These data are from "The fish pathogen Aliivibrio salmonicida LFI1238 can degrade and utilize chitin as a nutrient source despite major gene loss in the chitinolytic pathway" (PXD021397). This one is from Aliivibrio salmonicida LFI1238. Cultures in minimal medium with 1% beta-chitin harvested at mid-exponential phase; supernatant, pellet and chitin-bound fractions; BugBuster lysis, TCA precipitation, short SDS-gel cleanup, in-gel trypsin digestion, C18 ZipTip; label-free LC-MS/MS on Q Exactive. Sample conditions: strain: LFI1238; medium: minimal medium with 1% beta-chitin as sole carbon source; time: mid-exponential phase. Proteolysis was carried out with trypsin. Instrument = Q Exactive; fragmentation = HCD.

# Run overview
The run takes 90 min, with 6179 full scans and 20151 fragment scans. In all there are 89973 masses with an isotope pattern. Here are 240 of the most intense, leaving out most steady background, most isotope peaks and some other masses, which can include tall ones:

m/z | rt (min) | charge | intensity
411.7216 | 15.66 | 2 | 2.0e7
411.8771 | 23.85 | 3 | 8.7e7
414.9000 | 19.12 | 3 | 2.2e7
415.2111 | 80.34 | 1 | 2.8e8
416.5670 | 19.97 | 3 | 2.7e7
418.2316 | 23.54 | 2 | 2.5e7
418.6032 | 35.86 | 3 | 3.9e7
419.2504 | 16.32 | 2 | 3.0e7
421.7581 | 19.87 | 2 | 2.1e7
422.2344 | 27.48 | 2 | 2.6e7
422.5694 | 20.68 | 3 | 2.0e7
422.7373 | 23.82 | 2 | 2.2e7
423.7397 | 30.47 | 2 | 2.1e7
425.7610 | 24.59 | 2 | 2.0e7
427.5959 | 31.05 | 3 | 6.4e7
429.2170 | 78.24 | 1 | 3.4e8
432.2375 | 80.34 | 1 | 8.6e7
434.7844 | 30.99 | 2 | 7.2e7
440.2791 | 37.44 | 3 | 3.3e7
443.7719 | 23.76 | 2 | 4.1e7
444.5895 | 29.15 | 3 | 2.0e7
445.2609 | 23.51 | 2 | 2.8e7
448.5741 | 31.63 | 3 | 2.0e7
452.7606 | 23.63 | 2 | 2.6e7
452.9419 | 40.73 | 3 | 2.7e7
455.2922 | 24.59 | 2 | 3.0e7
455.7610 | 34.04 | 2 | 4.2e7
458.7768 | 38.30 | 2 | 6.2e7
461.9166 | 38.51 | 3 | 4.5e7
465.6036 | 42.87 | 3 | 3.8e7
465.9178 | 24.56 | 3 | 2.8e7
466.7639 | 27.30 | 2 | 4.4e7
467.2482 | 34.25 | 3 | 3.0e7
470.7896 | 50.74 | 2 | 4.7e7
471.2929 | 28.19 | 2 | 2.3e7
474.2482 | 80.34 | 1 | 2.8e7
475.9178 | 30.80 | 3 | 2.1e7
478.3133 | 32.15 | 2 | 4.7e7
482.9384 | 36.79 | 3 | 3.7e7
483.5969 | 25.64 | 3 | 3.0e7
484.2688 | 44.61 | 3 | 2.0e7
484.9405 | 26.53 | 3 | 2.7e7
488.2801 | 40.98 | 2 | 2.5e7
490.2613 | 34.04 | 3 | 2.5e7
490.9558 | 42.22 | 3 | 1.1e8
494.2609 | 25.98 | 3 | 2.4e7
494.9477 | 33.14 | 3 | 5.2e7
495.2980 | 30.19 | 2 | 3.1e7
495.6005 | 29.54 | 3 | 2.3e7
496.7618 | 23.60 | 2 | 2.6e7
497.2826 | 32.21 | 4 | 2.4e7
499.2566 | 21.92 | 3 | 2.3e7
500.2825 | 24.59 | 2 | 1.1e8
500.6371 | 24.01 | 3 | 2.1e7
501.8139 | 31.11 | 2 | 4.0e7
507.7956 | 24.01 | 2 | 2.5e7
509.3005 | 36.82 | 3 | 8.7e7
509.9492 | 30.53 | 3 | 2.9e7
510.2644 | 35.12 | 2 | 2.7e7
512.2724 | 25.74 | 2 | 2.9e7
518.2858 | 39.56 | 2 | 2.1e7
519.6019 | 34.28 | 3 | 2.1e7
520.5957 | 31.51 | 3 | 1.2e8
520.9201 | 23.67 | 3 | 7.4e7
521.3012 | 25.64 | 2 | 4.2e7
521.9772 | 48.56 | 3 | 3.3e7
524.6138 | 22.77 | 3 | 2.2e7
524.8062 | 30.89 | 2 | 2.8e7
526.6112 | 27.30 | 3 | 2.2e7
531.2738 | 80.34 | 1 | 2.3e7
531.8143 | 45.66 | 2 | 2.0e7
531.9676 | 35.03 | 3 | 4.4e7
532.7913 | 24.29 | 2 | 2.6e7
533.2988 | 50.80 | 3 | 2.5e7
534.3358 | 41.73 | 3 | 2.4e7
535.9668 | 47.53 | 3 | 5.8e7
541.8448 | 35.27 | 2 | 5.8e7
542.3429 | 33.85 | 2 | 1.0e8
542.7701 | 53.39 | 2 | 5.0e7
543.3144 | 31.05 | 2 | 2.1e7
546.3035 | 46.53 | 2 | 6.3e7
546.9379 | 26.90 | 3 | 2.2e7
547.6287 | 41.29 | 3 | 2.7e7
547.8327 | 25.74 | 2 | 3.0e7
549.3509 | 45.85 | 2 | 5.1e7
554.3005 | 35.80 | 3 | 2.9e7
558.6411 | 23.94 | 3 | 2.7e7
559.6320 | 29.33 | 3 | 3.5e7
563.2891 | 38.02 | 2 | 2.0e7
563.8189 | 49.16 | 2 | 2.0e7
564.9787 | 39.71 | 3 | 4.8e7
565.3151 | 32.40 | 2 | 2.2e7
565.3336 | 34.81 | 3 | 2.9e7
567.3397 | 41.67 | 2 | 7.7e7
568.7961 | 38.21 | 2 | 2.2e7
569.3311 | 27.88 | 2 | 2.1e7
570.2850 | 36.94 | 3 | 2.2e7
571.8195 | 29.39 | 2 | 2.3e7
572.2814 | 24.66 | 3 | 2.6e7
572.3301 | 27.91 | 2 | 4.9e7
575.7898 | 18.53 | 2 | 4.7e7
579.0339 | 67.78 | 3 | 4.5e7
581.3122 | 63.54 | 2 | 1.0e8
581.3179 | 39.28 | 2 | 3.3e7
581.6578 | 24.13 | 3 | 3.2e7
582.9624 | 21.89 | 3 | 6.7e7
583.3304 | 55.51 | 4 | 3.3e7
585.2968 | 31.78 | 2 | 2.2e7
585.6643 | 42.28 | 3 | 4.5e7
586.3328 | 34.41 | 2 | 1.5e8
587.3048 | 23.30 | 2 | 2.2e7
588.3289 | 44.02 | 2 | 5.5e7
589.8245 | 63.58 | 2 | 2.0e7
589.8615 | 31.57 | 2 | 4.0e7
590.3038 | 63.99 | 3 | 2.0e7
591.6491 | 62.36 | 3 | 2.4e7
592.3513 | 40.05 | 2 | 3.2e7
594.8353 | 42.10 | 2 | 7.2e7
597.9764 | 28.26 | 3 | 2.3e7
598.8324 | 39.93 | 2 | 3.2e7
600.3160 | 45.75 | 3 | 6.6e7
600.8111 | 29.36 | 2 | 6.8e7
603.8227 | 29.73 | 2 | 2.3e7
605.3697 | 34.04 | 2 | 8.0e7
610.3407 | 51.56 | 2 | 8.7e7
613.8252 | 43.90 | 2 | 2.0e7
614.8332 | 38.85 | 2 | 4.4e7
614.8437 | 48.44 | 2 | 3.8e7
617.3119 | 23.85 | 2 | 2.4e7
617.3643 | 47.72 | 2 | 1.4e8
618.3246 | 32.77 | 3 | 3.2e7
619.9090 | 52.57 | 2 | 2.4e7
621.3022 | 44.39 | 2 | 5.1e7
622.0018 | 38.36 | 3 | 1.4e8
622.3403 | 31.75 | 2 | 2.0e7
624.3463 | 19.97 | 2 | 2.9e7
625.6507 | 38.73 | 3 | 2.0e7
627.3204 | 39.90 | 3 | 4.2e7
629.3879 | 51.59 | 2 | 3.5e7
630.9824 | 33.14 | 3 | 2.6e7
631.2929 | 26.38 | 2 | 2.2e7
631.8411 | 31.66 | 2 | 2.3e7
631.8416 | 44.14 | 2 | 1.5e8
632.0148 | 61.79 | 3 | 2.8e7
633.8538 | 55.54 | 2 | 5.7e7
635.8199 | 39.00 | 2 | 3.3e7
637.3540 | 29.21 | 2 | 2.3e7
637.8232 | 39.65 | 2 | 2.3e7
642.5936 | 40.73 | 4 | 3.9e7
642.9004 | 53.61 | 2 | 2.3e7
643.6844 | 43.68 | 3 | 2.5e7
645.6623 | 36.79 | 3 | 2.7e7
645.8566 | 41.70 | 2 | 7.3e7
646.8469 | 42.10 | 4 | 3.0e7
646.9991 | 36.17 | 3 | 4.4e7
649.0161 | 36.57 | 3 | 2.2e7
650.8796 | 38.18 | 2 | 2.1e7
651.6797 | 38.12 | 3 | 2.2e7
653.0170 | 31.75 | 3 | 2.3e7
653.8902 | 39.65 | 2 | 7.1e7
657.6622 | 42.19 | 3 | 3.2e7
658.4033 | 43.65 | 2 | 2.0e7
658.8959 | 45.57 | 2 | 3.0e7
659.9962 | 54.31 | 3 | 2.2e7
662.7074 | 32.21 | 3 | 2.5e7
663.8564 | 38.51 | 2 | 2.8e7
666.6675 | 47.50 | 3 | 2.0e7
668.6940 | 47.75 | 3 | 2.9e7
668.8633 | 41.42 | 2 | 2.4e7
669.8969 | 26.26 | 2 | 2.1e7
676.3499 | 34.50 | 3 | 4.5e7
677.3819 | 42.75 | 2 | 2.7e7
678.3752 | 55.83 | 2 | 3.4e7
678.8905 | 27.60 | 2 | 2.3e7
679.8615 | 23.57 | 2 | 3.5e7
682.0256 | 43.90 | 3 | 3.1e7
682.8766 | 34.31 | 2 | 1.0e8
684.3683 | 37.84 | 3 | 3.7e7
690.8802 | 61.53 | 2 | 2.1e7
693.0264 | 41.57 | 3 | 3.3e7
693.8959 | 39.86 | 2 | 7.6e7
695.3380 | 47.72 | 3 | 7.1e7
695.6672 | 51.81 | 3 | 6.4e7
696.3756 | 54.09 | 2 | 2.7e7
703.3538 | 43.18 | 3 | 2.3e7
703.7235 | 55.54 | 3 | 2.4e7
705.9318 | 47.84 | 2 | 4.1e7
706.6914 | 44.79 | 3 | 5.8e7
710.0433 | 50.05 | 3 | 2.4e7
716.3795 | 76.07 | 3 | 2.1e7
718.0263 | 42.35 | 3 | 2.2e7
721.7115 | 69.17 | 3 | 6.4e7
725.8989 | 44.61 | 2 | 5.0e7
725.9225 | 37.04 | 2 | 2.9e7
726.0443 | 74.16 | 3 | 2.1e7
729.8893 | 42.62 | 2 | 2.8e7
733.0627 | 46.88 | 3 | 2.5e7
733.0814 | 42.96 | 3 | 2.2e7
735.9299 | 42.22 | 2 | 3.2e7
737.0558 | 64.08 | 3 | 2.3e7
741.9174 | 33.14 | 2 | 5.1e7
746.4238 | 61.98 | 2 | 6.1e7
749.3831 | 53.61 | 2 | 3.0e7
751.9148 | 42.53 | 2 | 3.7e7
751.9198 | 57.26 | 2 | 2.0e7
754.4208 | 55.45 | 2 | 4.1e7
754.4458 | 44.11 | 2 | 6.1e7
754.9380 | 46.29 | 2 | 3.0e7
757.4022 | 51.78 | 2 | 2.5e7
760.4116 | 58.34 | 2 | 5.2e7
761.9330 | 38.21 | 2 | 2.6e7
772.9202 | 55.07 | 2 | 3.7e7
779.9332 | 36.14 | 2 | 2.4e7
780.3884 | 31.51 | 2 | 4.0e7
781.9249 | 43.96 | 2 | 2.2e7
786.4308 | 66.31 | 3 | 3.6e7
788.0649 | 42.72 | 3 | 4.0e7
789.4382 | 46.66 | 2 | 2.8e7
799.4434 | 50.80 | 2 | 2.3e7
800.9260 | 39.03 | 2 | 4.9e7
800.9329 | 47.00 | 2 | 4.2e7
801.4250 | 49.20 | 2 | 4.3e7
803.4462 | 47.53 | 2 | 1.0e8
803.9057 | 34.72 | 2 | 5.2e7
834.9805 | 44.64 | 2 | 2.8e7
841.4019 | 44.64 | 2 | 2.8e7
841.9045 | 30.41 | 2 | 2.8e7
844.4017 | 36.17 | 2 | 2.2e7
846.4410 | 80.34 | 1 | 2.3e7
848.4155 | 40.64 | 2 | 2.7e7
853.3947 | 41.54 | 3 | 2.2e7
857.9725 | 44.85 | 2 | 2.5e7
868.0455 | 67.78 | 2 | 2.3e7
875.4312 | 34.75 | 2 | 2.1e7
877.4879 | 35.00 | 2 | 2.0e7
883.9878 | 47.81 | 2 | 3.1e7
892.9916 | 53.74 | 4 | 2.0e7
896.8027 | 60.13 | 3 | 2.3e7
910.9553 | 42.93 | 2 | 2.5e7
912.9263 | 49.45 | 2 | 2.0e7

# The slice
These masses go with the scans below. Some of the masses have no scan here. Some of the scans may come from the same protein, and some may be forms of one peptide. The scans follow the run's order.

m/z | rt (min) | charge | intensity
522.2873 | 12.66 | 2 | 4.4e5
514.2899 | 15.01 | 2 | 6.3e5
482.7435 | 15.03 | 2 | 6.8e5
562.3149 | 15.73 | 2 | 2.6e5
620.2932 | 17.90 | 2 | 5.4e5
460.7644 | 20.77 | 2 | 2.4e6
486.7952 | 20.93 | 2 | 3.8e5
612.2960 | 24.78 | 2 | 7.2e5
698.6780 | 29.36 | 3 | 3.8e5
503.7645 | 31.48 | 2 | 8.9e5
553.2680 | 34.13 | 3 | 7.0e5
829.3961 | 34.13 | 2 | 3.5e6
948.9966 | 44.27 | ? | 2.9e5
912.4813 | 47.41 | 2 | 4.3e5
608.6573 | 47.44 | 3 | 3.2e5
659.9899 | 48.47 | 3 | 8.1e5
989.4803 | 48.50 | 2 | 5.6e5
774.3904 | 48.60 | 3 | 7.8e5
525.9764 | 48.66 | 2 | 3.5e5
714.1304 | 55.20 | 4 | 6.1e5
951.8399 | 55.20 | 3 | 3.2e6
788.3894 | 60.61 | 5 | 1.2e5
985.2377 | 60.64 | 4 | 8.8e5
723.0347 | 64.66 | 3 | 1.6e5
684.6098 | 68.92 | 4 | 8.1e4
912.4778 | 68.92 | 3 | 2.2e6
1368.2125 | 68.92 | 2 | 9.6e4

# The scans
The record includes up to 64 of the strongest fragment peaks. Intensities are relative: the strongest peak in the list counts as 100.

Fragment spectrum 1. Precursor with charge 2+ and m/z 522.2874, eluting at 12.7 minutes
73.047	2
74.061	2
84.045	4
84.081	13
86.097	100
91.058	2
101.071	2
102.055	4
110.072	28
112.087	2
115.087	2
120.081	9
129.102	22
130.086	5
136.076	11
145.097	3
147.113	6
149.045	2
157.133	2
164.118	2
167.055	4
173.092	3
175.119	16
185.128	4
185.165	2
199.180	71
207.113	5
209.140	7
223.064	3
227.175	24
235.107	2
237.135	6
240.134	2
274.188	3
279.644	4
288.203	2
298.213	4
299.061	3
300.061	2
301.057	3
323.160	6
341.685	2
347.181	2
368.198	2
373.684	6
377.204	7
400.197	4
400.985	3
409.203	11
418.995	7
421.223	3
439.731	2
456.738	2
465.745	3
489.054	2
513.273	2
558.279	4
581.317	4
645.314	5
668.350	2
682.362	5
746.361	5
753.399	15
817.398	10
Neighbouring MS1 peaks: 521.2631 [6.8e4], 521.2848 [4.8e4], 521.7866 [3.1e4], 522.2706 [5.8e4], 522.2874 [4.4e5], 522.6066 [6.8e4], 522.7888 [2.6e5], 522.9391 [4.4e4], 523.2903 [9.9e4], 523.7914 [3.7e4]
Putative IDs:
  LIATSHM[+15.9949]VR, firm, 99%
From: 5'-nucleotidase (nutA, B6EHI5)
Annotated peaks:
m/z 86.097: L/I immonium
m/z 199.180: a2
m/z 110.072: H immonium
m/z 227.175: b2
m/z 175.119: y1
m/z 753.399: y7-CH4SO
m/z 409.203: y7²⁺
m/z 817.398: y7
m/z 377.204: y7-CH4SO²⁺
m/z 323.160: y5²⁺
m/z 373.684: y6²⁺
m/z 746.361: y6
m/z 682.362: y6-CH4SO
m/z 645.314: y5
m/z 279.644: y4²⁺
m/z 581.317: y5-CH4SO
m/z 298.213: b3
m/z 558.279: y4
m/z 185.128: internal-IA
m/z 400.197: y7-H2O²⁺
m/z 421.223: y3
m/z 465.745: y8²⁺
m/z 145.097: internal-AT-CO
m/z 274.188: y2
m/z 173.092: internal-AT
m/z 341.685: y6-CH4SO²⁺
m/z 74.061: T immonium
m/z 112.087: R-NH3 immonium
m/z 157.133: internal-IA-CO
m/z 456.738: y8-H2O²⁺

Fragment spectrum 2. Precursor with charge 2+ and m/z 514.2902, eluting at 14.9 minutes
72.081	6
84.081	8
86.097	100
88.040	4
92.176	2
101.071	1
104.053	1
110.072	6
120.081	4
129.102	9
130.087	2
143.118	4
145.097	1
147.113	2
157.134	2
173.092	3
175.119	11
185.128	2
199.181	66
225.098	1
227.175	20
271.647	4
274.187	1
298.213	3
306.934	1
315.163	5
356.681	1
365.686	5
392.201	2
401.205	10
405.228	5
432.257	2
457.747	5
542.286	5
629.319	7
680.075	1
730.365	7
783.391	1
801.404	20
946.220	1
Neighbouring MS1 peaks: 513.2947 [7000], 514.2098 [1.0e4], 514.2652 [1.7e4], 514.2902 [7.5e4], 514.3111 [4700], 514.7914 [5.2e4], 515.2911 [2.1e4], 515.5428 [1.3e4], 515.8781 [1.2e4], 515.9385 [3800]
Compared with scan 1, the neutral mass is about 15.99 Da lighter. The peaks in common include that scan's b2, b3, y1 and y2. Moved by the same mass, divided by the ion's charge: that scan's y3 to 405.228, y4 to 542.286, y4²⁺ to 271.647, y5 to 629.319, y5²⁺ to 315.163.
Putative IDs:
  LIATSHMVR, firm, 99%
From: 5'-nucleotidase (nutA, B6EHI5)
Annotated peaks:
m/z 86.097: L/I immonium
m/z 199.181: a2
m/z 227.175: b2
m/z 801.404: y7
m/z 175.119: y1
m/z 401.205: y7²⁺
m/z 730.365: y6
m/z 629.319: y5
m/z 110.072: H immonium
m/z 72.081: V immonium
m/z 365.686: y6²⁺
m/z 405.228: y3
m/z 315.163: y5²⁺
m/z 542.286: y4
m/z 457.747: y8²⁺
m/z 271.647: y4²⁺
m/z 173.092: internal-AT
m/z 298.213: b3
m/z 157.134: internal-IA-CO
m/z 392.201: y7-H2O²⁺
m/z 185.128: internal-IA
m/z 274.187: y2
m/z 145.097: internal-AT-CO
m/z 356.681: y6-H2O²⁺
m/z 783.391: y7-H2O
m/z 104.053: M immonium
m/z 225.098: internal-SH

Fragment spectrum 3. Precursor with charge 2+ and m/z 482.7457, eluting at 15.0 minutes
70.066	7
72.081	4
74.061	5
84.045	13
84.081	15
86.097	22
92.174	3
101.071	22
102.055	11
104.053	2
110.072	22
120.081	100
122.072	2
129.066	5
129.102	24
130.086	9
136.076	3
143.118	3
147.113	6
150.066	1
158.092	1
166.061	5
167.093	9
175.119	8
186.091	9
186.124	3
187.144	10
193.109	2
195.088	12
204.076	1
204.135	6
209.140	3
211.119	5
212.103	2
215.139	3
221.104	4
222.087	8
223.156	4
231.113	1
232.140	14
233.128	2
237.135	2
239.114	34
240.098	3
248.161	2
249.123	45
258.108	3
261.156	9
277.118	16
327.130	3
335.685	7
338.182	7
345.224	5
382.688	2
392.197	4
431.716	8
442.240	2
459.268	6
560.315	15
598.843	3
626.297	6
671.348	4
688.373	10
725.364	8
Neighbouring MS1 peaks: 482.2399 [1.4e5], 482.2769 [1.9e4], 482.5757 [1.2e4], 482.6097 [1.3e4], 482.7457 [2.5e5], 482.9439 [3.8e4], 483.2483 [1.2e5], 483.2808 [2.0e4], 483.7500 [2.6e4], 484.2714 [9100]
Putative IDs:
  FEQTNLGR, firm, 99%
From: 5'-nucleotidase (nutA, B6EHI5)
Annotated peaks:
m/z 120.081: F immonium
m/z 249.123: a2
m/z 101.071: Q immonium
m/z 86.097: L/I immonium
m/z 277.118: b2
m/z 560.315: y5
m/z 232.140: y2
m/z 84.045: E-H2O immonium
m/z 102.055: E immonium
m/z 688.373: y6
m/z 175.119: y1
m/z 335.685: y6-H2O²⁺
m/z 459.268: y4
m/z 345.224: y3
m/z 74.061: T immonium
m/z 671.348: y6-NH3
m/z 240.098: internal-EQ-H2O
m/z 258.108: internal-EQ
m/z 442.240: y4-NH3
m/z 158.092: y1-NH3

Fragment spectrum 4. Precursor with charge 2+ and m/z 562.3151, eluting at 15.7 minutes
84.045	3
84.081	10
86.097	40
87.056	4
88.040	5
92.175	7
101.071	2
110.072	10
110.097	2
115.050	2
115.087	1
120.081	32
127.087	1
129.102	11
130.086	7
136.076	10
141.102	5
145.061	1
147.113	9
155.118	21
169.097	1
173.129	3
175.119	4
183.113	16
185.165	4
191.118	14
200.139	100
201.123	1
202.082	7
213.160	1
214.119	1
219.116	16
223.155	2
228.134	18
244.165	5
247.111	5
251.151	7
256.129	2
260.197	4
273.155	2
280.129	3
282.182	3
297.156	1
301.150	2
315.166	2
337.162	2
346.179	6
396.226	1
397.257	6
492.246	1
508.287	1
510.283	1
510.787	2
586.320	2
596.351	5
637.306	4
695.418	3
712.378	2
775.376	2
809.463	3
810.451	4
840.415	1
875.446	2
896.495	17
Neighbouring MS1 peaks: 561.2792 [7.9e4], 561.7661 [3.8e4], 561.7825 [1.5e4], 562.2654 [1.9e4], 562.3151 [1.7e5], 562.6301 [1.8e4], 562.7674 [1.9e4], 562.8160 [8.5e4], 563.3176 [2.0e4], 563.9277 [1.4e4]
Putative IDs:
  NISNVAQHLK, firm, 99%
From: Lipoprotein (VSAL_I2564, B6EKZ6)
Annotated peaks:
m/z 200.139: a2
m/z 86.097: L/I immonium
m/z 228.134: b2
m/z 896.495: y8
m/z 183.113: internal-IS-H2O
m/z 129.102: y1-H2O
m/z 110.072: H immonium
m/z 84.081: K-NH3 immonium
m/z 147.113: y1
m/z 202.082: internal-SN
m/z 130.086: y1-NH3
m/z 251.151: internal-HL
m/z 397.257: y3
m/z 596.351: y5
m/z 260.197: y2
m/z 87.056: a1
m/z 809.463: y7
m/z 695.418: y6
m/z 173.129: internal-IS-CO
m/z 84.045: Q-NH3 immonium
m/z 301.150: internal-SNV
m/z 223.155: internal-HL-CO
m/z 337.162: internal-AQH
m/z 315.166: b3
m/z 101.071: Q immonium
m/z 201.123: internal-IS
m/z 214.119: internal-NV
m/z 297.156: b3-H2O
m/z 508.287: y4-NH3

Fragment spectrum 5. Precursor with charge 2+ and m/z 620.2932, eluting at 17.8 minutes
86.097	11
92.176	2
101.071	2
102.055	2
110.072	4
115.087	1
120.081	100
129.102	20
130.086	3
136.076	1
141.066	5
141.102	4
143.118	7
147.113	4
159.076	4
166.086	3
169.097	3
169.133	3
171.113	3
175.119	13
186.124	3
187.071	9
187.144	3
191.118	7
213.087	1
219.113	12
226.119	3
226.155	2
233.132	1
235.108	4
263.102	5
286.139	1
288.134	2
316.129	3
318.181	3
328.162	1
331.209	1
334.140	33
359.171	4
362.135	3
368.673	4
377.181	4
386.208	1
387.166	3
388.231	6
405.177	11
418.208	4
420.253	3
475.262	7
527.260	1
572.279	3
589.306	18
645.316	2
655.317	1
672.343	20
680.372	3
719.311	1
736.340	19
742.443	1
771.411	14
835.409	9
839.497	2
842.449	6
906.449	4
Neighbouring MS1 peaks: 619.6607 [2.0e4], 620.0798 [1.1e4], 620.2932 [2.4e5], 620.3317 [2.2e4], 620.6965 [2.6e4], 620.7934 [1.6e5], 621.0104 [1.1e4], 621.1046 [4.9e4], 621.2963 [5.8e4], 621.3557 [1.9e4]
Putative IDs:
  ADFAVM[+15.9949]NSGGVR, firm, 99%
From: 5'-nucleotidase (nutA, B6EHI5)
Annotated peaks:
m/z 120.081: F immonium
m/z 334.140: b3
m/z 672.343: y7-CH4SO
m/z 736.340: y7
m/z 589.306: y6
m/z 771.411: y8-CH4SO
m/z 175.119: y1
m/z 219.113: internal-FA
m/z 405.177: b4
m/z 835.409: y8
m/z 187.071: b2
m/z 143.118: internal-AV-CO
m/z 191.118: internal-FA-CO
m/z 475.262: y5
m/z 842.449: y9-CH4SO
m/z 388.231: y4
m/z 263.102: internal-DF
m/z 377.181: a4
m/z 368.673: y7²⁺
m/z 906.449: y9
m/z 159.076: a2
m/z 235.108: internal-DF-CO
m/z 418.208: y8²⁺
m/z 318.181: internal-FAV
m/z 171.113: internal-AV
m/z 316.129: b3-H2O
m/z 572.279: y6-NH3
m/z 387.166: b4-H2O
m/z 527.260: y10²⁺
m/z 719.311: y7-NH3
m/z 331.209: y3
m/z 386.208: y8-CH4SO²⁺

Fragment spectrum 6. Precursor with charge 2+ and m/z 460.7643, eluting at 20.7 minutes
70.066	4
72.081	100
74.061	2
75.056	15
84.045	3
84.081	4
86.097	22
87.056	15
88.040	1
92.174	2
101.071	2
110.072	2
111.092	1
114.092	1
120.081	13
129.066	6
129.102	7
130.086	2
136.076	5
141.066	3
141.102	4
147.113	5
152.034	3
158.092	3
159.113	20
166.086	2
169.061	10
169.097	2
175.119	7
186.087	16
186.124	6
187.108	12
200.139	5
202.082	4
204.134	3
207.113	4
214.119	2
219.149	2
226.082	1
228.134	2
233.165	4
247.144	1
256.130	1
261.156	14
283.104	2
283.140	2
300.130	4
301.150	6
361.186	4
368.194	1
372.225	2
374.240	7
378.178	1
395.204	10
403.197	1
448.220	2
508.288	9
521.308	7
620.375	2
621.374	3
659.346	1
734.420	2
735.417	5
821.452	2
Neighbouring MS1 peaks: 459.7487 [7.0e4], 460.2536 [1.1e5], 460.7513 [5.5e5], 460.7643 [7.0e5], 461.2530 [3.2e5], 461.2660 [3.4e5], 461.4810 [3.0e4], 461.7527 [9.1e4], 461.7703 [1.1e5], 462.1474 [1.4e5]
Putative IDs:
  VSNVFIGGK, firm, 99%
From: 5'-nucleotidase (nutA, B6EHI5)
Annotated peaks:
m/z 72.081: V immonium
m/z 86.097: L/I immonium
m/z 159.113: a2
m/z 87.056: N immonium
m/z 261.156: y3
m/z 120.081: F immonium
m/z 187.108: b2
m/z 521.308: y5
m/z 374.240: y4
m/z 129.102: y1-H2O
m/z 186.124: y2-H2O
m/z 301.150: b3
m/z 147.113: y1
m/z 202.082: internal-SN
m/z 84.081: K-NH3 immonium
m/z 361.186: internal-NVF
m/z 204.134: y2
m/z 734.420: y7
m/z 214.119: internal-NV
m/z 620.375: y6
m/z 130.086: y1-NH3
m/z 169.097: b2-H2O
m/z 283.140: b3-H2O
m/z 228.134: internal-IGG
m/z 821.452: y8
m/z 448.220: internal-SNVF
m/z 219.149: internal-VF-CO
m/z 247.144: internal-VF
Probable second peptide in the scan: GQNLLGYR [z=2] - y1 175.119, b2 186.087, b3 300.130, y3 395.204, y4 508.288, y5 621.374, y6 735.417

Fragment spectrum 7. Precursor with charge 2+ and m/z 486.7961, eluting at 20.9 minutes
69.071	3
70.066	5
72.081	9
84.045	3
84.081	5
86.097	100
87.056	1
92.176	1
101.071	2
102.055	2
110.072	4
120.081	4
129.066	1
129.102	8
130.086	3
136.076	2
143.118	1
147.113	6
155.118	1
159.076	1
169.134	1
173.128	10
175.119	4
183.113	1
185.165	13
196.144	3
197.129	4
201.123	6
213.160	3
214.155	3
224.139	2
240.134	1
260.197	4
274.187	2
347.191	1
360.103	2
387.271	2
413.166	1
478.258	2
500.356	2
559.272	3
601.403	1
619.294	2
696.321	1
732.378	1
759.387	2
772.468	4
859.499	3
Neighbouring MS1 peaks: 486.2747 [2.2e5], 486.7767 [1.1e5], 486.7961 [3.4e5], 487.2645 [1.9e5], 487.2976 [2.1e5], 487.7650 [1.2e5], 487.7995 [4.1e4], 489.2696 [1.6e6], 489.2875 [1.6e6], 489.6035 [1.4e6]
Putative IDs:
  ISGNTLIVR, firm, 99%
From: Lipoprotein (VSAL_I2564, B6EKZ6)
Annotated peaks:
m/z 86.097: L/I immonium
m/z 185.165: internal-IV-CO
m/z 173.128: a2
m/z 72.081: V immonium
m/z 201.123: b2
m/z 175.119: y1
m/z 772.468: y7
m/z 213.160: internal-IV
m/z 859.499: y8
m/z 387.271: y3
m/z 274.187: y2
m/z 500.356: y4
m/z 87.056: N immonium
m/z 183.113: b2-H2O
m/z 601.403: y5
m/z 240.134: b3-H2O

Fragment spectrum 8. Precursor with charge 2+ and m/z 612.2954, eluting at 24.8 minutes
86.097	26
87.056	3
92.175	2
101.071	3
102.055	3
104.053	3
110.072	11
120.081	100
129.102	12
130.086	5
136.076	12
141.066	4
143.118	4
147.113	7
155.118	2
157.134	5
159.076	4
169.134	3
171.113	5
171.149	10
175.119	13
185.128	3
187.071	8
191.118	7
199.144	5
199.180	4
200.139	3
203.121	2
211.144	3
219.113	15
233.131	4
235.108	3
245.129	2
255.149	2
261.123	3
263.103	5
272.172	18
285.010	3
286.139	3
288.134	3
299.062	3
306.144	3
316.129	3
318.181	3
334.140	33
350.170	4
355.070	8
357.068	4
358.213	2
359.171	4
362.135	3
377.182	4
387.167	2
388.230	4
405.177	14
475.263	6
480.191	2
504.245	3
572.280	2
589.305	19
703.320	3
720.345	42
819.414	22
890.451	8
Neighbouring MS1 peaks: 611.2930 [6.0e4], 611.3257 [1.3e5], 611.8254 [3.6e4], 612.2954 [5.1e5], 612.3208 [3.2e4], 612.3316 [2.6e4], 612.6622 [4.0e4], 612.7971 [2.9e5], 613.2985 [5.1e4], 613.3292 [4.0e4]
Relative to scan 5, the neutral mass is about 16.00 Da lighter. The peaks in common include that scan's b2, b3, b4, y1, y4, y5 and y6. Shifted by that mass: scan 5's y7 to 720.345, y8 to 819.414, y9 to 890.451.
Putative IDs:
  ADFAVMNSGGVR, firm, 99%
From: 5'-nucleotidase (nutA, B6EHI5)
Annotated peaks:
m/z 120.081: F immonium
m/z 720.345: y7
m/z 334.140: b3
m/z 819.414: y8
m/z 589.305: y6
m/z 219.113: internal-FA
m/z 405.177: b4
m/z 175.119: y1
m/z 187.071: b2
m/z 890.451: y9
m/z 191.118: internal-FA-CO
m/z 475.263: y5
m/z 171.113: internal-AV
m/z 263.103: internal-DF
m/z 143.118: internal-AV-CO
m/z 159.076: a2
m/z 388.230: y4
m/z 377.182: a4
m/z 87.056: N immonium
m/z 316.129: b3-H2O
m/z 703.320: y7-NH3
m/z 318.181: internal-FAV
m/z 235.108: internal-DF-CO
m/z 104.053: M immonium
m/z 306.144: a3
m/z 504.245: b5
m/z 387.167: b4-H2O
m/z 572.280: y6-NH3

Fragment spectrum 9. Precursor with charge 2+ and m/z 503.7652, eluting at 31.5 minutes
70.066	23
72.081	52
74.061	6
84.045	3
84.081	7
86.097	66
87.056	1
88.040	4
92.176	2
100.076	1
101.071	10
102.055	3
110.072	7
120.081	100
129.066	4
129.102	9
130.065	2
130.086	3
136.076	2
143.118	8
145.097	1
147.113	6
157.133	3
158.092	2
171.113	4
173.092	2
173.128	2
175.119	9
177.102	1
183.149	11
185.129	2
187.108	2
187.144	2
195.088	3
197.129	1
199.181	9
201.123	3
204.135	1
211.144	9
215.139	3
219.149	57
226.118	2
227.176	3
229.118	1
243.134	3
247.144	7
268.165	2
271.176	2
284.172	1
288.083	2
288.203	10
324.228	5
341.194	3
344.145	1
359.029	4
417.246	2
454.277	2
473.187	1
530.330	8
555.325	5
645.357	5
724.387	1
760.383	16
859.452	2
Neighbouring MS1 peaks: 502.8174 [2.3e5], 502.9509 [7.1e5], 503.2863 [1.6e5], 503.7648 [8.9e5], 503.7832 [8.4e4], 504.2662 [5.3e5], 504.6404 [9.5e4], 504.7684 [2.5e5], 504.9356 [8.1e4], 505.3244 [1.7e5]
Putative IDs:
  FVDDLELR, firm, 99%
From: Lipoprotein (VSAL_I2564, B6EKZ6)
Annotated peaks:
m/z 120.081: F immonium
m/z 86.097: L/I immonium
m/z 219.149: a2
m/z 72.081: V immonium
m/z 760.383: y6
m/z 288.203: y2
m/z 175.119: y1
m/z 530.330: y4
m/z 247.144: b2
m/z 645.357: y5
m/z 88.040: D immonium
m/z 201.123: internal-DL-CO
m/z 243.134: internal-LE
m/z 215.139: internal-LE-CO
m/z 84.045: E-H2O immonium
m/z 102.055: E immonium
m/z 271.176: y2-NH3
m/z 859.452: y7
m/z 417.246: y3
m/z 158.092: y1-NH3
m/z 344.145: internal-DDL
m/z 229.118: internal-DL
m/z 473.187: internal-DDLE

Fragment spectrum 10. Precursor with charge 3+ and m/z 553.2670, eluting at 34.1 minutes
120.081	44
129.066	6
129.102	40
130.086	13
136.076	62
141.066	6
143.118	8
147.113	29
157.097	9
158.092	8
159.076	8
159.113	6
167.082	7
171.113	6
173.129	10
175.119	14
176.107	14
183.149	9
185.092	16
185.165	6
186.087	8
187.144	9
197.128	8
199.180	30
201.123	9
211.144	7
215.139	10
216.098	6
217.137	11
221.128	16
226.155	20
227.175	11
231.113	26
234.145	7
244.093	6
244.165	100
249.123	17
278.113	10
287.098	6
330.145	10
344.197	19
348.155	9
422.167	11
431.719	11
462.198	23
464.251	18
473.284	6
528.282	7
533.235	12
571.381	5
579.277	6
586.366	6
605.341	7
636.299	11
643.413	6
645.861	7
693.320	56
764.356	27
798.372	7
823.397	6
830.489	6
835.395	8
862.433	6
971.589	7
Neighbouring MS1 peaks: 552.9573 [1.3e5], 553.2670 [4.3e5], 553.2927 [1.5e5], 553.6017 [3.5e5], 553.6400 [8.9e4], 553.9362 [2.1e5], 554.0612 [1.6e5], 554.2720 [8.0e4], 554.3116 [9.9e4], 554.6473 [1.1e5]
Putative IDs:
  FTIPSYNAAGGDGYPK, firm, 99%
From: 5'-nucleotidase (nutA, B6EHI5)
Annotated peaks:
m/z 244.165: y2
m/z 136.076: Y immonium
m/z 693.320: y7
m/z 120.081: F immonium
m/z 129.102: y1-H2O
m/z 147.113: y1
m/z 764.356: y8
m/z 231.113: b2-H2O
m/z 462.198: internal-PSYN
m/z 226.155: y2-H2O
m/z 344.197: b3-H2O
m/z 464.251: y4
m/z 249.123: b2
m/z 221.128: a2
m/z 185.092: internal-PS
m/z 130.086: y1-NH3
m/z 533.235: internal-PSYNA
m/z 636.299: y6
m/z 278.113: internal-YN
m/z 215.139: internal-TI
m/z 330.145: internal-PSY-H2O
m/z 157.097: internal-PS-CO
m/z 187.144: internal-TI-CO
m/z 183.149: internal-IP-CO
m/z 348.155: internal-PSY
m/z 186.087: internal-NA
m/z 835.395: y9
m/z 197.128: internal-TI-H2O
m/z 158.092: internal-NA-CO
m/z 167.082: internal-PS-H2O
m/z 211.144: internal-IP
m/z 528.282: b5-H2O
m/z 129.066: internal-AG
m/z 823.397: b7
m/z 287.098: internal-GGDG
m/z 579.277: y5

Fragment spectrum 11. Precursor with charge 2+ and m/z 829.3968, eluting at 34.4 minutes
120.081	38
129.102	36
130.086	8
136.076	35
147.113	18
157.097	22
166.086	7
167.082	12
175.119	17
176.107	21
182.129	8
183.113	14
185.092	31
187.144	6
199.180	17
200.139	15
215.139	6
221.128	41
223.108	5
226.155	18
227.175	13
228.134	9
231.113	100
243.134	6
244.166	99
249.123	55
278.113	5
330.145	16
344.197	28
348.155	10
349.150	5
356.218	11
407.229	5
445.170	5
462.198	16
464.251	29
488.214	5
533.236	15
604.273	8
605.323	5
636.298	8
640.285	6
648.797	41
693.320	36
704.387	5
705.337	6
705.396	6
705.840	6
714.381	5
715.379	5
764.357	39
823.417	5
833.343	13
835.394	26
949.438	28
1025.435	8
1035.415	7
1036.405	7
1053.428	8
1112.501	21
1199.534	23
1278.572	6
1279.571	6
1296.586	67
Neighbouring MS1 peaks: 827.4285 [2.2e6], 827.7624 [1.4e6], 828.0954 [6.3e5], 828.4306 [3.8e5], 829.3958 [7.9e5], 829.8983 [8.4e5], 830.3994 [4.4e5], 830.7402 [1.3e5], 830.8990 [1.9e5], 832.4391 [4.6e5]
Same neutral mass as scan 10, at another charge and at about the same time. Recurring here: scan 10's b2, y1, y2, y4, y6, y7, y8 and y9.
Putative IDs:
  FTIPSYNAAGGDGYPK, firm, 99%
From: 5'-nucleotidase (nutA, B6EHI5)
Annotated peaks:
m/z 231.113: b2-H2O
m/z 244.166: y2
m/z 1296.586: y13
m/z 249.123: b2
m/z 221.128: a2
m/z 648.797: y13²⁺
m/z 764.357: y8
m/z 120.081: F immonium
m/z 129.102: y1-H2O
m/z 693.320: y7
m/z 136.076: Y immonium
m/z 185.092: internal-PS
m/z 464.251: y4
m/z 344.197: b3-H2O
m/z 949.438: y10
m/z 835.394: y9
m/z 1199.534: y12
m/z 157.097: internal-PS-CO
m/z 1112.501: y11
m/z 226.155: y2-H2O
m/z 147.113: y1
m/z 462.198: internal-PSYN
m/z 330.145: internal-PSY-H2O
m/z 533.236: internal-PSYNA
m/z 167.082: internal-PS-H2O
m/z 348.155: internal-PSY
m/z 130.086: y1-NH3
m/z 604.273: internal-PSYNAA
m/z 636.298: y6
m/z 215.139: internal-TI
m/z 705.840: y14²⁺ isotope
m/z 640.285: y13-NH3²⁺
m/z 1279.571: y13-NH3
m/z 1278.572: y13-H2O
m/z 705.337: y14²⁺
m/z 187.144: internal-TI-CO
m/z 407.229: y3
m/z 278.113: internal-YN
m/z 349.150: internal-YNA

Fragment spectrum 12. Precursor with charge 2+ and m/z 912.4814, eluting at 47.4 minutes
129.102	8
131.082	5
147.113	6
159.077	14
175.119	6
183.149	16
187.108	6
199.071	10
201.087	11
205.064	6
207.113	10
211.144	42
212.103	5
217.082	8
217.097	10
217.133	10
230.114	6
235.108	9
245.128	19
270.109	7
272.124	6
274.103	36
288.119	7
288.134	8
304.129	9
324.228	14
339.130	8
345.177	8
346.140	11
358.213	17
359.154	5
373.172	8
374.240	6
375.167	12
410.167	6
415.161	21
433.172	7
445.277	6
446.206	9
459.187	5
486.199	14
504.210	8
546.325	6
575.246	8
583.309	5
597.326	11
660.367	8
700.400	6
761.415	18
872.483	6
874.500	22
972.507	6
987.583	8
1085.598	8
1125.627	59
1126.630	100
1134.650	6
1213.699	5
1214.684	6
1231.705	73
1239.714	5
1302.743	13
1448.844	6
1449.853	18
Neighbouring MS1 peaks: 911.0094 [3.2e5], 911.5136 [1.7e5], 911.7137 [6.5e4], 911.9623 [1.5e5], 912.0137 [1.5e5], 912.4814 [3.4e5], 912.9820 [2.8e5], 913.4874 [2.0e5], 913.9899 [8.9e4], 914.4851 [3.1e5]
Putative IDs:
  ESFSAAPFILTNTANIK, firm, 99%
From: Lipoprotein (VSAL_I2564, B6EKZ6)
Annotated peaks:
m/z 1231.705: y11
m/z 874.500: y8
m/z 761.415: y7
m/z 358.213: internal-PFI
m/z 1302.743: y12
m/z 346.140: b3-H2O
m/z 199.071: b2-H2O
m/z 987.583: y9
m/z 660.367: y6
m/z 217.082: b2
m/z 129.102: y1-H2O
m/z 575.246: b6-H2O
m/z 504.210: b5-H2O
m/z 433.172: b4-H2O
m/z 1214.684: y11-NH3
m/z 230.114: internal-SAA
m/z 445.277: y4
m/z 147.113: y1
m/z 374.240: y3
m/z 1134.650: y10
m/z 546.325: y5
m/z 212.103: internal-SAA-H2O
m/z 1213.699: y11-H2O
Probable second peptide in the scan: SADVPLIPGVATPSEVIR [z=2] - b2 159.077, y1 175.119, b3 274.103, b4 373.172, b6 583.309, y6 700.400, y8 872.483, y11 1125.627, y14 1448.844

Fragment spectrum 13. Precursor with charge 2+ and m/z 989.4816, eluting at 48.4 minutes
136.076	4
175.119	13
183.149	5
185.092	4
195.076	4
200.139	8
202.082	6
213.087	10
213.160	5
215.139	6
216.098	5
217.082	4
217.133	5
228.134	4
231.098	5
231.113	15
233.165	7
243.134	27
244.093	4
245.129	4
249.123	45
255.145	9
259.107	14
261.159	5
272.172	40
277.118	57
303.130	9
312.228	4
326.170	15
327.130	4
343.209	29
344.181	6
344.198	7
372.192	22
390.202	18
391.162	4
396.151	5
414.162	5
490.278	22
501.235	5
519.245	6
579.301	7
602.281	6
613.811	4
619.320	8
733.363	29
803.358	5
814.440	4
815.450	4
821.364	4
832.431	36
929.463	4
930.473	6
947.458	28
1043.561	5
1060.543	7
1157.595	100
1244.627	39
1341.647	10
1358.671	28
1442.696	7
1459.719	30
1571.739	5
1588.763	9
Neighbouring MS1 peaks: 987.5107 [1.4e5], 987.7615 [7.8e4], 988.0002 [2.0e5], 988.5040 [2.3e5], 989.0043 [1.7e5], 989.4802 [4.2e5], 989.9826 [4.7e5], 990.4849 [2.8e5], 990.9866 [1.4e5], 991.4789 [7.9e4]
Putative IDs:
  EFLETNSPIDVNEFAPR, firm, 99%
From: 5'-nucleotidase (nutA, B6EHI5)
Annotated peaks:
m/z 1157.595: y10
m/z 277.118: b2
m/z 249.123: a2
m/z 272.172: y2
m/z 1244.627: y11
m/z 832.431: y7
m/z 1459.719: y13
m/z 733.363: y6
m/z 343.209: y3
m/z 1358.671: y12
m/z 947.458: y8
m/z 243.134: internal-LE
m/z 490.278: y4
m/z 372.192: b3-H2O
m/z 390.202: b3
m/z 326.170: internal-PID
m/z 259.107: b2-H2O
m/z 175.119: y1
m/z 213.087: internal-ET-H2O
m/z 1588.763: y14
m/z 255.145: y2-NH3
m/z 303.130: internal-TNS
m/z 619.320: y5
m/z 233.165: internal-FL-CO
m/z 1060.543: y9
m/z 1442.696: y13-NH3
m/z 579.301: y10²⁺
m/z 519.245: b4
m/z 602.281: b5-H2O
m/z 344.181: internal-LET
m/z 215.139: internal-LE-CO
m/z 202.082: internal-NS
m/z 261.159: internal-FL
m/z 231.098: internal-ET
m/z 216.098: internal-TN
m/z 501.235: b4-H2O
m/z 803.358: b7-H2O
m/z 1571.739: y14-NH3
m/z 244.093: internal-NE
m/z 185.092: internal-SP
m/z 391.162: internal-NEF
m/z 613.811: y11-H2O²⁺
m/z 821.364: b7

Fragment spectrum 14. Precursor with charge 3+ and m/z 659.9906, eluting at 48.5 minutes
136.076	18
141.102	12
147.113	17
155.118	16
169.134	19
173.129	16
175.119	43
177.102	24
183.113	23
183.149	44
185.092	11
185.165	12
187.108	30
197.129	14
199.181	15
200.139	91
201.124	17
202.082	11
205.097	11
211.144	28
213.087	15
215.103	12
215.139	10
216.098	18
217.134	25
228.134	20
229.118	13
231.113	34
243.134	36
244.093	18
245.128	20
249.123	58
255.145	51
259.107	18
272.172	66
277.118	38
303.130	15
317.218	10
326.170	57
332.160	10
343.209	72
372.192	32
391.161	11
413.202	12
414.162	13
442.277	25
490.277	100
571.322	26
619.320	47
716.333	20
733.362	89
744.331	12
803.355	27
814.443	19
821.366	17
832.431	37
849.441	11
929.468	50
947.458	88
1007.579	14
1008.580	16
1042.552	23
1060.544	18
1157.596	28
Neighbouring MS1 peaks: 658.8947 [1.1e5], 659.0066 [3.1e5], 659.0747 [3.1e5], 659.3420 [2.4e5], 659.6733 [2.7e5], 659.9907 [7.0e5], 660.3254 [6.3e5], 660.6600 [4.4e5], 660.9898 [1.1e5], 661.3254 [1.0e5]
Same neutral mass as scan 13, in a different charge state and at about the same time. The peaks in common include scan 13's y3, y4, y5, y6, y7, y8, y9 and y10.
Putative IDs:
  EFLETNSPIDVNEFAPR, firm, 99%
From: 5'-nucleotidase (nutA, B6EHI5)
Annotated peaks:
m/z 490.277: y4
m/z 733.362: y6
m/z 947.458: y8
m/z 343.209: y3
m/z 272.172: y2
m/z 249.123: a2
m/z 326.170: internal-PID
m/z 255.145: y2-NH3
m/z 619.320: y5
m/z 183.149: internal-PI-CO
m/z 175.119: y1
m/z 277.118: b2
m/z 832.431: y7
m/z 243.134: internal-LE
m/z 372.192: b3-H2O
m/z 187.108: internal-DV-CO
m/z 1157.596: y10
m/z 211.144: internal-PI
m/z 803.355: b7-H2O
m/z 216.098: internal-TN
m/z 244.093: internal-NE
m/z 1060.544: y9
m/z 259.107: b2-H2O
m/z 821.366: b7
m/z 201.124: internal-ID-CO
m/z 303.130: internal-TNS
m/z 229.118: internal-ID
m/z 413.202: internal-SPID
m/z 215.103: internal-DV
m/z 391.161: internal-NEF
m/z 185.092: internal-SP
m/z 202.082: internal-NS
m/z 215.139: internal-LE-CO

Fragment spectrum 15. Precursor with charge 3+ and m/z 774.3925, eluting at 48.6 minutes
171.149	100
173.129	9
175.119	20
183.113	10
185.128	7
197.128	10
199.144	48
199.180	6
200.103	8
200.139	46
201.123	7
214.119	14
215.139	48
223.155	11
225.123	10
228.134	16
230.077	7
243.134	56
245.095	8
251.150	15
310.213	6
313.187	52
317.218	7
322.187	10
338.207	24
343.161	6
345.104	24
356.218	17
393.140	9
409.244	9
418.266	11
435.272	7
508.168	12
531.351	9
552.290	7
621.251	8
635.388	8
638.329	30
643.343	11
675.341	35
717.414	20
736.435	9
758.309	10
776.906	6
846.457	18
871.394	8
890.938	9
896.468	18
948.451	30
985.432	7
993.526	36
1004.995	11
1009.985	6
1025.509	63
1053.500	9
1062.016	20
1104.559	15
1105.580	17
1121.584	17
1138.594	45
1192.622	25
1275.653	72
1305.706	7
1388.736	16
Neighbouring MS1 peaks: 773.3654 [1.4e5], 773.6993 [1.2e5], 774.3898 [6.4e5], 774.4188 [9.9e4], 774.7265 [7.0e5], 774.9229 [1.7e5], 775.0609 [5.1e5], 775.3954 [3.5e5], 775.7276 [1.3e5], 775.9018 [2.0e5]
Putative IDs:
  VVNIDNDYIHIEC[+57.0215]TSLLFR, firm, 99%
From: Lipoprotein (VSAL_I2564, B6EKZ6)
Annotated peaks:
m/z 171.149: a2
m/z 1275.653: y10
m/z 1025.509: y8
m/z 313.187: b3
m/z 199.144: b2
m/z 200.139: internal-NI-CO
m/z 1138.594: y9
m/z 948.451: y15²⁺
m/z 638.329: y10²⁺
m/z 345.104: internal-DND
m/z 1062.016: y17²⁺
m/z 175.119: y1
m/z 896.468: y7
m/z 1388.736: y11
m/z 228.134: internal-NI
m/z 251.150: internal-IH
m/z 214.119: internal-VN
m/z 508.168: internal-DNDY
m/z 223.155: internal-IH-CO
m/z 1004.995: y16²⁺
m/z 183.113: internal-SL-H2O
m/z 322.187: y2
m/z 736.435: y6
m/z 890.938: y14²⁺
m/z 393.140: internal-NDY
m/z 409.244: b4-NH3
m/z 173.129: internal-SL-CO
m/z 1053.500: y17-NH3²⁺
m/z 635.388: y5
m/z 435.272: y3
m/z 201.123: internal-SL
m/z 230.077: internal-DN
m/z 343.161: internal-NID
Probable second peptide in the scan: ELLAQFEGELTAVK [z=2] - b2 243.134, y3 317.218, b3 356.218, y4 418.266, y5 531.351, y7 717.414, y8 846.457, y9 993.526, y10 1121.584, y11 1192.622, y12 1305.706

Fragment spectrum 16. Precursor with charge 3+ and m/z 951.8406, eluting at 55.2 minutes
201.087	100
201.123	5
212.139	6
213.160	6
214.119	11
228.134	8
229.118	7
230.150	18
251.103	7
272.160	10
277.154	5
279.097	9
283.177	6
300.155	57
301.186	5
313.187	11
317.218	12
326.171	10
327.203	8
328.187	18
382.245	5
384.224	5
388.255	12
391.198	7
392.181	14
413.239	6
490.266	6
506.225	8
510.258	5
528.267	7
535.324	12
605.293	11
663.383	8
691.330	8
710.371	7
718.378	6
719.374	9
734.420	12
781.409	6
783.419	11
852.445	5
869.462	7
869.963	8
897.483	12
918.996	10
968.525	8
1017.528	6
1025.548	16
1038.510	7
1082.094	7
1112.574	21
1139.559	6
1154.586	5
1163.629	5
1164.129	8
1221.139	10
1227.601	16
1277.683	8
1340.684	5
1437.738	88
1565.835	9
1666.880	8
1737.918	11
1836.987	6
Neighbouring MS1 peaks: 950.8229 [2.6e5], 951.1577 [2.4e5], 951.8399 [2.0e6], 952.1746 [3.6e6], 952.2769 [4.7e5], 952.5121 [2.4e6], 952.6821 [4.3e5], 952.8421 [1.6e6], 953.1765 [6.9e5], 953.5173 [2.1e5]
Putative IDs:
  AEVLDYLNVVATKPIDSGAYAQFAGIK, firm, 99%
From: 5'-nucleotidase (nutA, B6EHI5)
Annotated peaks:
m/z 201.087: b2
m/z 1437.738: y14
m/z 300.155: b3
m/z 1112.574: y11
m/z 328.187: internal-VLD
m/z 230.150: internal-TK
m/z 1227.601: y12
m/z 1025.548: y10
m/z 392.181: internal-LDY
m/z 535.324: y5
m/z 734.420: y7
m/z 388.255: y4
m/z 897.483: y8
m/z 317.218: y3
m/z 605.293: y12-H2O²⁺
m/z 214.119: internal-NV
m/z 313.187: internal-NVV
m/z 1737.918: y17
m/z 783.419: y15²⁺
m/z 272.160: a3
m/z 918.996: y18²⁺
m/z 326.171: internal-PID
m/z 1221.139: y23²⁺
m/z 719.374: y14²⁺
m/z 279.097: internal-DY
m/z 1565.835: y15
m/z 327.203: internal-LNV
m/z 869.963: y17²⁺ isotope
m/z 1164.129: y22²⁺ isotope
m/z 228.134: internal-LN
m/z 1277.683: y24²⁺
m/z 1666.880: y16
m/z 968.525: y9
m/z 663.383: y6
m/z 691.330: b6
m/z 506.225: internal-DYLN
m/z 528.267: b5
m/z 229.118: internal-EV
m/z 869.462: y17²⁺
m/z 391.198: internal-YLN
m/z 1082.094: y21²⁺
m/z 710.371: y14-H2O²⁺
m/z 251.103: internal-DY-CO
m/z 212.139: internal-TK-H2O
m/z 213.160: internal-VL
m/z 413.239: b4
m/z 1836.987: y18
m/z 1017.528: b9
m/z 490.266: internal-YLNV
m/z 283.177: internal-ATK-H2O
m/z 384.224: internal-NVVA
m/z 201.123: internal-EV-CO
m/z 1163.629: y22²⁺
m/z 510.258: b5-H2O
m/z 277.154: internal-YL
m/z 301.186: internal-ATK
m/z 1340.684: y13

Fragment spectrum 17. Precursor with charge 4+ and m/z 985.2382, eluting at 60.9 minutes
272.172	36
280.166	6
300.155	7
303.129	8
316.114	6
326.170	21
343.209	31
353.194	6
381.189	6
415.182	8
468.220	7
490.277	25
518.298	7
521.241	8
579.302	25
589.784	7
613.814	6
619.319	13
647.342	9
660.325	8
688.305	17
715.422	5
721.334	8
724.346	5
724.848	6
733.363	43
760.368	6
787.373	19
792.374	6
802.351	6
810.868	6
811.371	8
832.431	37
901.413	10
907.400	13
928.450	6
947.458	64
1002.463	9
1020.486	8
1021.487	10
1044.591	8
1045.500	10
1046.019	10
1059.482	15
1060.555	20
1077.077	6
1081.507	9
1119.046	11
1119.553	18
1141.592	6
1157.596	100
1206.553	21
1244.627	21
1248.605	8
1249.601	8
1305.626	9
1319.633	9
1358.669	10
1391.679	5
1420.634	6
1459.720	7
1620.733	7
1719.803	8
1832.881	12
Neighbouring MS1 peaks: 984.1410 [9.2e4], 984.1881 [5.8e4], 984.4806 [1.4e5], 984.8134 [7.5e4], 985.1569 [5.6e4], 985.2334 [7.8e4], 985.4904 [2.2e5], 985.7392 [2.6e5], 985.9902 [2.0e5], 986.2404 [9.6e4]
Relative to scan 14, this peptide measures about 1959.97 Da heavier. Recurring here: scan 14's y2, y3, y4, y5, y6, y7, y8 and y10.
Putative IDs:
  VSGHSGYVNTGFVDAEVLKEFLETNSPIDVNEFAPR, firm, 99%
From: 5'-nucleotidase (nutA, B6EHI5)
Annotated peaks:
m/z 1157.596: y10
m/z 947.458: y8
m/z 733.363: y6
m/z 832.431: y7
m/z 272.172: y2
m/z 343.209: y3
m/z 490.277: y4
m/z 579.302: y10²⁺
m/z 326.170: internal-PID
m/z 1244.627: y11
m/z 1206.553: b12
m/z 787.373: b8
m/z 1119.553: b21²⁺ isotope
m/z 688.305: b7
m/z 1059.482: b11
m/z 619.319: y5
m/z 1832.881: b18
m/z 1119.046: b21²⁺
m/z 901.413: b9
m/z 1358.669: y12
m/z 1002.463: b10
m/z 1305.626: b13
m/z 303.129: internal-TNS
m/z 811.371: b16²⁺ isotope
m/z 415.182: internal-VDAE
m/z 1719.803: b17
m/z 521.241: b11-H2O²⁺
m/z 518.298: internal-LKEF
m/z 1620.733: b16
m/z 1459.720: y13
m/z 300.155: internal-AEV
m/z 468.220: b5
m/z 810.868: b16²⁺
m/z 381.189: b4
m/z 613.814: y11-H2O²⁺
m/z 353.194: a4
m/z 802.351: b16-NH3²⁺
m/z 316.114: internal-DAE

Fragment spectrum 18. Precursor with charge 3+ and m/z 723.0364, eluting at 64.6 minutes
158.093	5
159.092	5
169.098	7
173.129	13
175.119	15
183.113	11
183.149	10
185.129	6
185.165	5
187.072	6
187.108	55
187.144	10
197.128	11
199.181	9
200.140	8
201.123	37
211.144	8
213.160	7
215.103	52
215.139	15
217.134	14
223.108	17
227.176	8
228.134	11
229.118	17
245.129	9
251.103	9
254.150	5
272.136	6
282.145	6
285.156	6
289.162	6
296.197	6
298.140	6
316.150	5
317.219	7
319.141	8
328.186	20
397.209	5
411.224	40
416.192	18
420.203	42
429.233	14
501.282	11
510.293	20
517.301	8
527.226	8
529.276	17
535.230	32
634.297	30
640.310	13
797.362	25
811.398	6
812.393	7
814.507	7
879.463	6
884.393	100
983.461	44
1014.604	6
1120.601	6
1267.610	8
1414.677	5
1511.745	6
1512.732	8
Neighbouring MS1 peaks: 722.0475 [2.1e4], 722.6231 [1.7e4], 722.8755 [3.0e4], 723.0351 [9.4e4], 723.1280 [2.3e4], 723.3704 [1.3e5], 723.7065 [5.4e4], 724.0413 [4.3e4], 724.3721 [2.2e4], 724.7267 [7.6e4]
Putative IDs:
  DVLTVQPFGNIVSYVDMNR, firm, 99%
From: 5'-nucleotidase (nutA, B6EHI5)
Annotated peaks:
m/z 884.393: y7
m/z 187.108: a2
m/z 215.103: b2
m/z 983.461: y8
m/z 420.203: y3
m/z 411.224: b4-H2O
m/z 201.123: internal-TV
m/z 535.230: y4
m/z 634.297: y5
m/z 797.362: y6
m/z 328.186: b3
m/z 510.293: b5-H2O
m/z 416.192: internal-PFGN
m/z 529.276: internal-PFGNI
m/z 223.108: internal-SY-CO
m/z 215.139: internal-LT
m/z 175.119: y1
m/z 217.134: internal-PF-CO
m/z 429.233: b4
m/z 173.129: internal-TV-CO
m/z 183.113: internal-TV-H2O
m/z 197.128: internal-LT-H2O
m/z 228.134: internal-VQ
m/z 187.144: internal-LT-CO
m/z 251.103: internal-SY
m/z 245.129: internal-PF
m/z 319.141: internal-FGN
m/z 200.140: internal-VQ-CO
m/z 1267.610: y11
m/z 213.160: internal-VL
m/z 272.136: y2-NH3
m/z 285.156: internal-GNI
m/z 289.162: y2
m/z 811.398: y14-H2O²⁺
m/z 158.093: y1-NH3
m/z 1414.677: y12
m/z 185.165: internal-VL-CO

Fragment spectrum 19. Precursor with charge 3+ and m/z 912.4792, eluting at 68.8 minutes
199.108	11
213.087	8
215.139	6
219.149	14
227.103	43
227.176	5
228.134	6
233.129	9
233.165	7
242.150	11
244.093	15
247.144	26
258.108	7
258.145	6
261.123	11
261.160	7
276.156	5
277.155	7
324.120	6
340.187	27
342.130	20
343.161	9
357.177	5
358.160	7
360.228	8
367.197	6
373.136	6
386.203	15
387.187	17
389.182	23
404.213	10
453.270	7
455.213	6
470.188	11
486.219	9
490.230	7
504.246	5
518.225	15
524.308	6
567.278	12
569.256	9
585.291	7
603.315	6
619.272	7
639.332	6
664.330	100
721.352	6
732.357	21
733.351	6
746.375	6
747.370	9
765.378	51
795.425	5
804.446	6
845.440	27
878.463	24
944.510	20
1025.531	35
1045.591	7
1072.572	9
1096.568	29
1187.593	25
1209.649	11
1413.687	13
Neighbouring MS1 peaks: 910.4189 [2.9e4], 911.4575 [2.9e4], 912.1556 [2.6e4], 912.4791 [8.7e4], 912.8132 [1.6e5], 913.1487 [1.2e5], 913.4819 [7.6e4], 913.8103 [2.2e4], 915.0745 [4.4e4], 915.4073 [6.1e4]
Putative IDs:
  VFIQDEIVQDPELLAFLTPYQEK, firm, 99%
From: 5'-nucleotidase (nutA, B6EHI5)
Annotated peaks:
m/z 664.330: y5
m/z 765.378: y6
m/z 227.103: internal-PE
m/z 1025.531: y8
m/z 1096.568: y9
m/z 845.440: b7
m/z 340.187: internal-PEL
m/z 247.144: b2
m/z 1187.593: b10
m/z 878.463: y7
m/z 389.182: internal-PYQ
m/z 732.357: b6
m/z 944.510: b8
m/z 342.130: internal-DPE
m/z 387.187: y3-NH3
m/z 518.225: internal-PYQE
m/z 244.093: internal-QD
m/z 386.203: y3-H2O
m/z 219.149: a2
m/z 1413.687: b12
m/z 567.278: y4
m/z 470.188: internal-QDPE
m/z 261.123: internal-PY
m/z 199.108: internal-TP
m/z 1209.649: y10
m/z 242.150: internal-IQ
m/z 404.213: y3
m/z 1072.572: b9
m/z 486.219: internal-IQDE
m/z 343.161: internal-VQD
m/z 747.370: y6-H2O
m/z 233.129: internal-PY-CO
m/z 213.087: internal-DP
m/z 360.228: b3
m/z 490.230: internal-TPYQ
m/z 233.165: internal-FI-CO
m/z 261.160: internal-FI
m/z 258.108: internal-QE
m/z 453.270: internal-PELL
m/z 358.160: internal-DEI
m/z 603.315: b5
m/z 215.139: internal-LT
m/z 373.136: internal-QDE
m/z 455.213: internal-DPEL
m/z 524.308: internal-PELLA
m/z 258.145: y2-H2O
m/z 228.134: internal-VQ
m/z 324.120: internal-DPE-H2O
m/z 357.177: internal-IQD
m/z 504.246: internal-FIQD
m/z 227.176: internal-LL
m/z 276.156: y2

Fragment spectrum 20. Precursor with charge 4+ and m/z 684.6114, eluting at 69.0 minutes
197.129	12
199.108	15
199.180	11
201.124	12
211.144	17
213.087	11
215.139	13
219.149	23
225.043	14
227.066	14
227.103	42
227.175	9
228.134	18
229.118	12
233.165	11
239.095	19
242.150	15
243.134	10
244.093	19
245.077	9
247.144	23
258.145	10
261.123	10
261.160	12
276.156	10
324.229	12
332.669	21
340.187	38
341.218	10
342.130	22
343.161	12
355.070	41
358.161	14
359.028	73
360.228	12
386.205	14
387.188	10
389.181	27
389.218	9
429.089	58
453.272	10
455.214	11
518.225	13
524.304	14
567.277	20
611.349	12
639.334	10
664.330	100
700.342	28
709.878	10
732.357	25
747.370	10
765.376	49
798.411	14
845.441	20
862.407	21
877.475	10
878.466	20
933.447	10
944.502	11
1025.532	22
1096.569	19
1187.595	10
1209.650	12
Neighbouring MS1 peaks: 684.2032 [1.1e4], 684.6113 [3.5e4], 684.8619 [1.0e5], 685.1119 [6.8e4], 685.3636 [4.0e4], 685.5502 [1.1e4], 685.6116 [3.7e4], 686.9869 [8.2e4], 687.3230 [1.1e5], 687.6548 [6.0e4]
The same neutral mass as scan 19, in a different charge state and at about the same time. Recurring here: that scan's y2, y4, y5, y6, y7, y8, y9 and y10.
Putative IDs:
  VFIQDEIVQDPELLAFLTPYQEK, firm, 99%
From: 5'-nucleotidase (nutA, B6EHI5)
Annotated peaks:
m/z 664.330: y5
m/z 765.376: y6
m/z 340.187: internal-PEL
m/z 389.181: internal-PYQ
m/z 732.357: b6
m/z 219.149: a2
m/z 247.144: b2
m/z 1025.532: y8
m/z 342.130: internal-DPE
m/z 332.669: y5²⁺
m/z 845.441: b7
m/z 567.277: y4
m/z 878.466: y7
m/z 1096.569: y9
m/z 524.304: internal-PELLA
m/z 386.205: y3-H2O
m/z 358.161: internal-DEI
m/z 518.225: internal-PYQE
m/z 1209.650: y10
m/z 360.228: b3
m/z 343.161: internal-VQD
m/z 455.214: internal-DPEL
m/z 944.502: b8
m/z 1187.595: b10
m/z 453.272: internal-PELL
m/z 258.145: y2-H2O
m/z 387.188: y3-NH3
m/z 341.218: internal-IVQ
m/z 747.370: y6-H2O
m/z 276.156: y2
m/z 389.218: internal-FIQ

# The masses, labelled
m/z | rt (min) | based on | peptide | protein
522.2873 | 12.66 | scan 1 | LIATSHM[+15.9949]VR | nutA
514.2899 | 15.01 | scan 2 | LIATSHMVR | nutA
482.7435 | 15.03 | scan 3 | FEQTNLGR | nutA
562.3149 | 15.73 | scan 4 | NISNVAQHLK | Lipoprotein (B6EKZ6)
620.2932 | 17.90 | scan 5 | ADFAVM[+15.9949]NSGGVR | nutA
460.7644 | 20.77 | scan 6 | VSNVFIGGK | nutA
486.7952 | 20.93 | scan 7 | ISGNTLIVR | Lipoprotein (B6EKZ6)
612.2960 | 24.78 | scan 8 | ADFAVMNSGGVR | nutA
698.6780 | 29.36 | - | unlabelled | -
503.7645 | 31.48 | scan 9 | FVDDLELR | Lipoprotein (B6EKZ6)
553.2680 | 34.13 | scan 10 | FTIPSYNAAGGDGYPK | nutA
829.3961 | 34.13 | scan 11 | FTIPSYNAAGGDGYPK | nutA
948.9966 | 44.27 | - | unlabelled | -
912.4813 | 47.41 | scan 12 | ESFSAAPFILTNTANIK | Lipoprotein (B6EKZ6)
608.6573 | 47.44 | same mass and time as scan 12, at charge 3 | ESFSAAPFILTNTANIK | Lipoprotein (B6EKZ6)
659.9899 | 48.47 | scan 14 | EFLETNSPIDVNEFAPR | nutA
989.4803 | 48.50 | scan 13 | EFLETNSPIDVNEFAPR | nutA
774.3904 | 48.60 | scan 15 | VVNIDNDYIHIEC[+57.0215]TSLLFR | Lipoprotein (B6EKZ6)
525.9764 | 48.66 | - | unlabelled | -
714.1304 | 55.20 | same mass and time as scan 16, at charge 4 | AEVLDYLNVVATKPIDSGAYAQFAGIK | nutA
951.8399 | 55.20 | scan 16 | AEVLDYLNVVATKPIDSGAYAQFAGIK | nutA
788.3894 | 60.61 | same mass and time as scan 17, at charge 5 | VSGHSGYVNTGFVDAEVLKEFLETNSPIDVNEFAPR | nutA
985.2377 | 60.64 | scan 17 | VSGHSGYVNTGFVDAEVLKEFLETNSPIDVNEFAPR | nutA
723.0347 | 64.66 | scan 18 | DVLTVQPFGNIVSYVDMNR | nutA
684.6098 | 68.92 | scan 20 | VFIQDEIVQDPELLAFLTPYQEK | nutA
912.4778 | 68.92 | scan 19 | VFIQDEIVQDPELLAFLTPYQEK | nutA
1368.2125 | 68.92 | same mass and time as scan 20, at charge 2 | VFIQDEIVQDPELLAFLTPYQEK | nutA

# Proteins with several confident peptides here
- Scans 1, 2, 3, 5, 6, 8, 10, 11, 13, 14, 16, 17, 18, 19 and 20: 10 peptides of 5'-nucleotidase (nutA, B6EHI5). These scans cover residues 336-358, 383-399, 402-413, 425-470, 478-486 and 496-547 of its 553 residues.
- Scans 4, 7, 9, 12 and 15: 5 peptides of Lipoprotein (VSAL_I2564, B6EKZ6). These scans cover residues 46-72 and 76-111 of its 143 residues.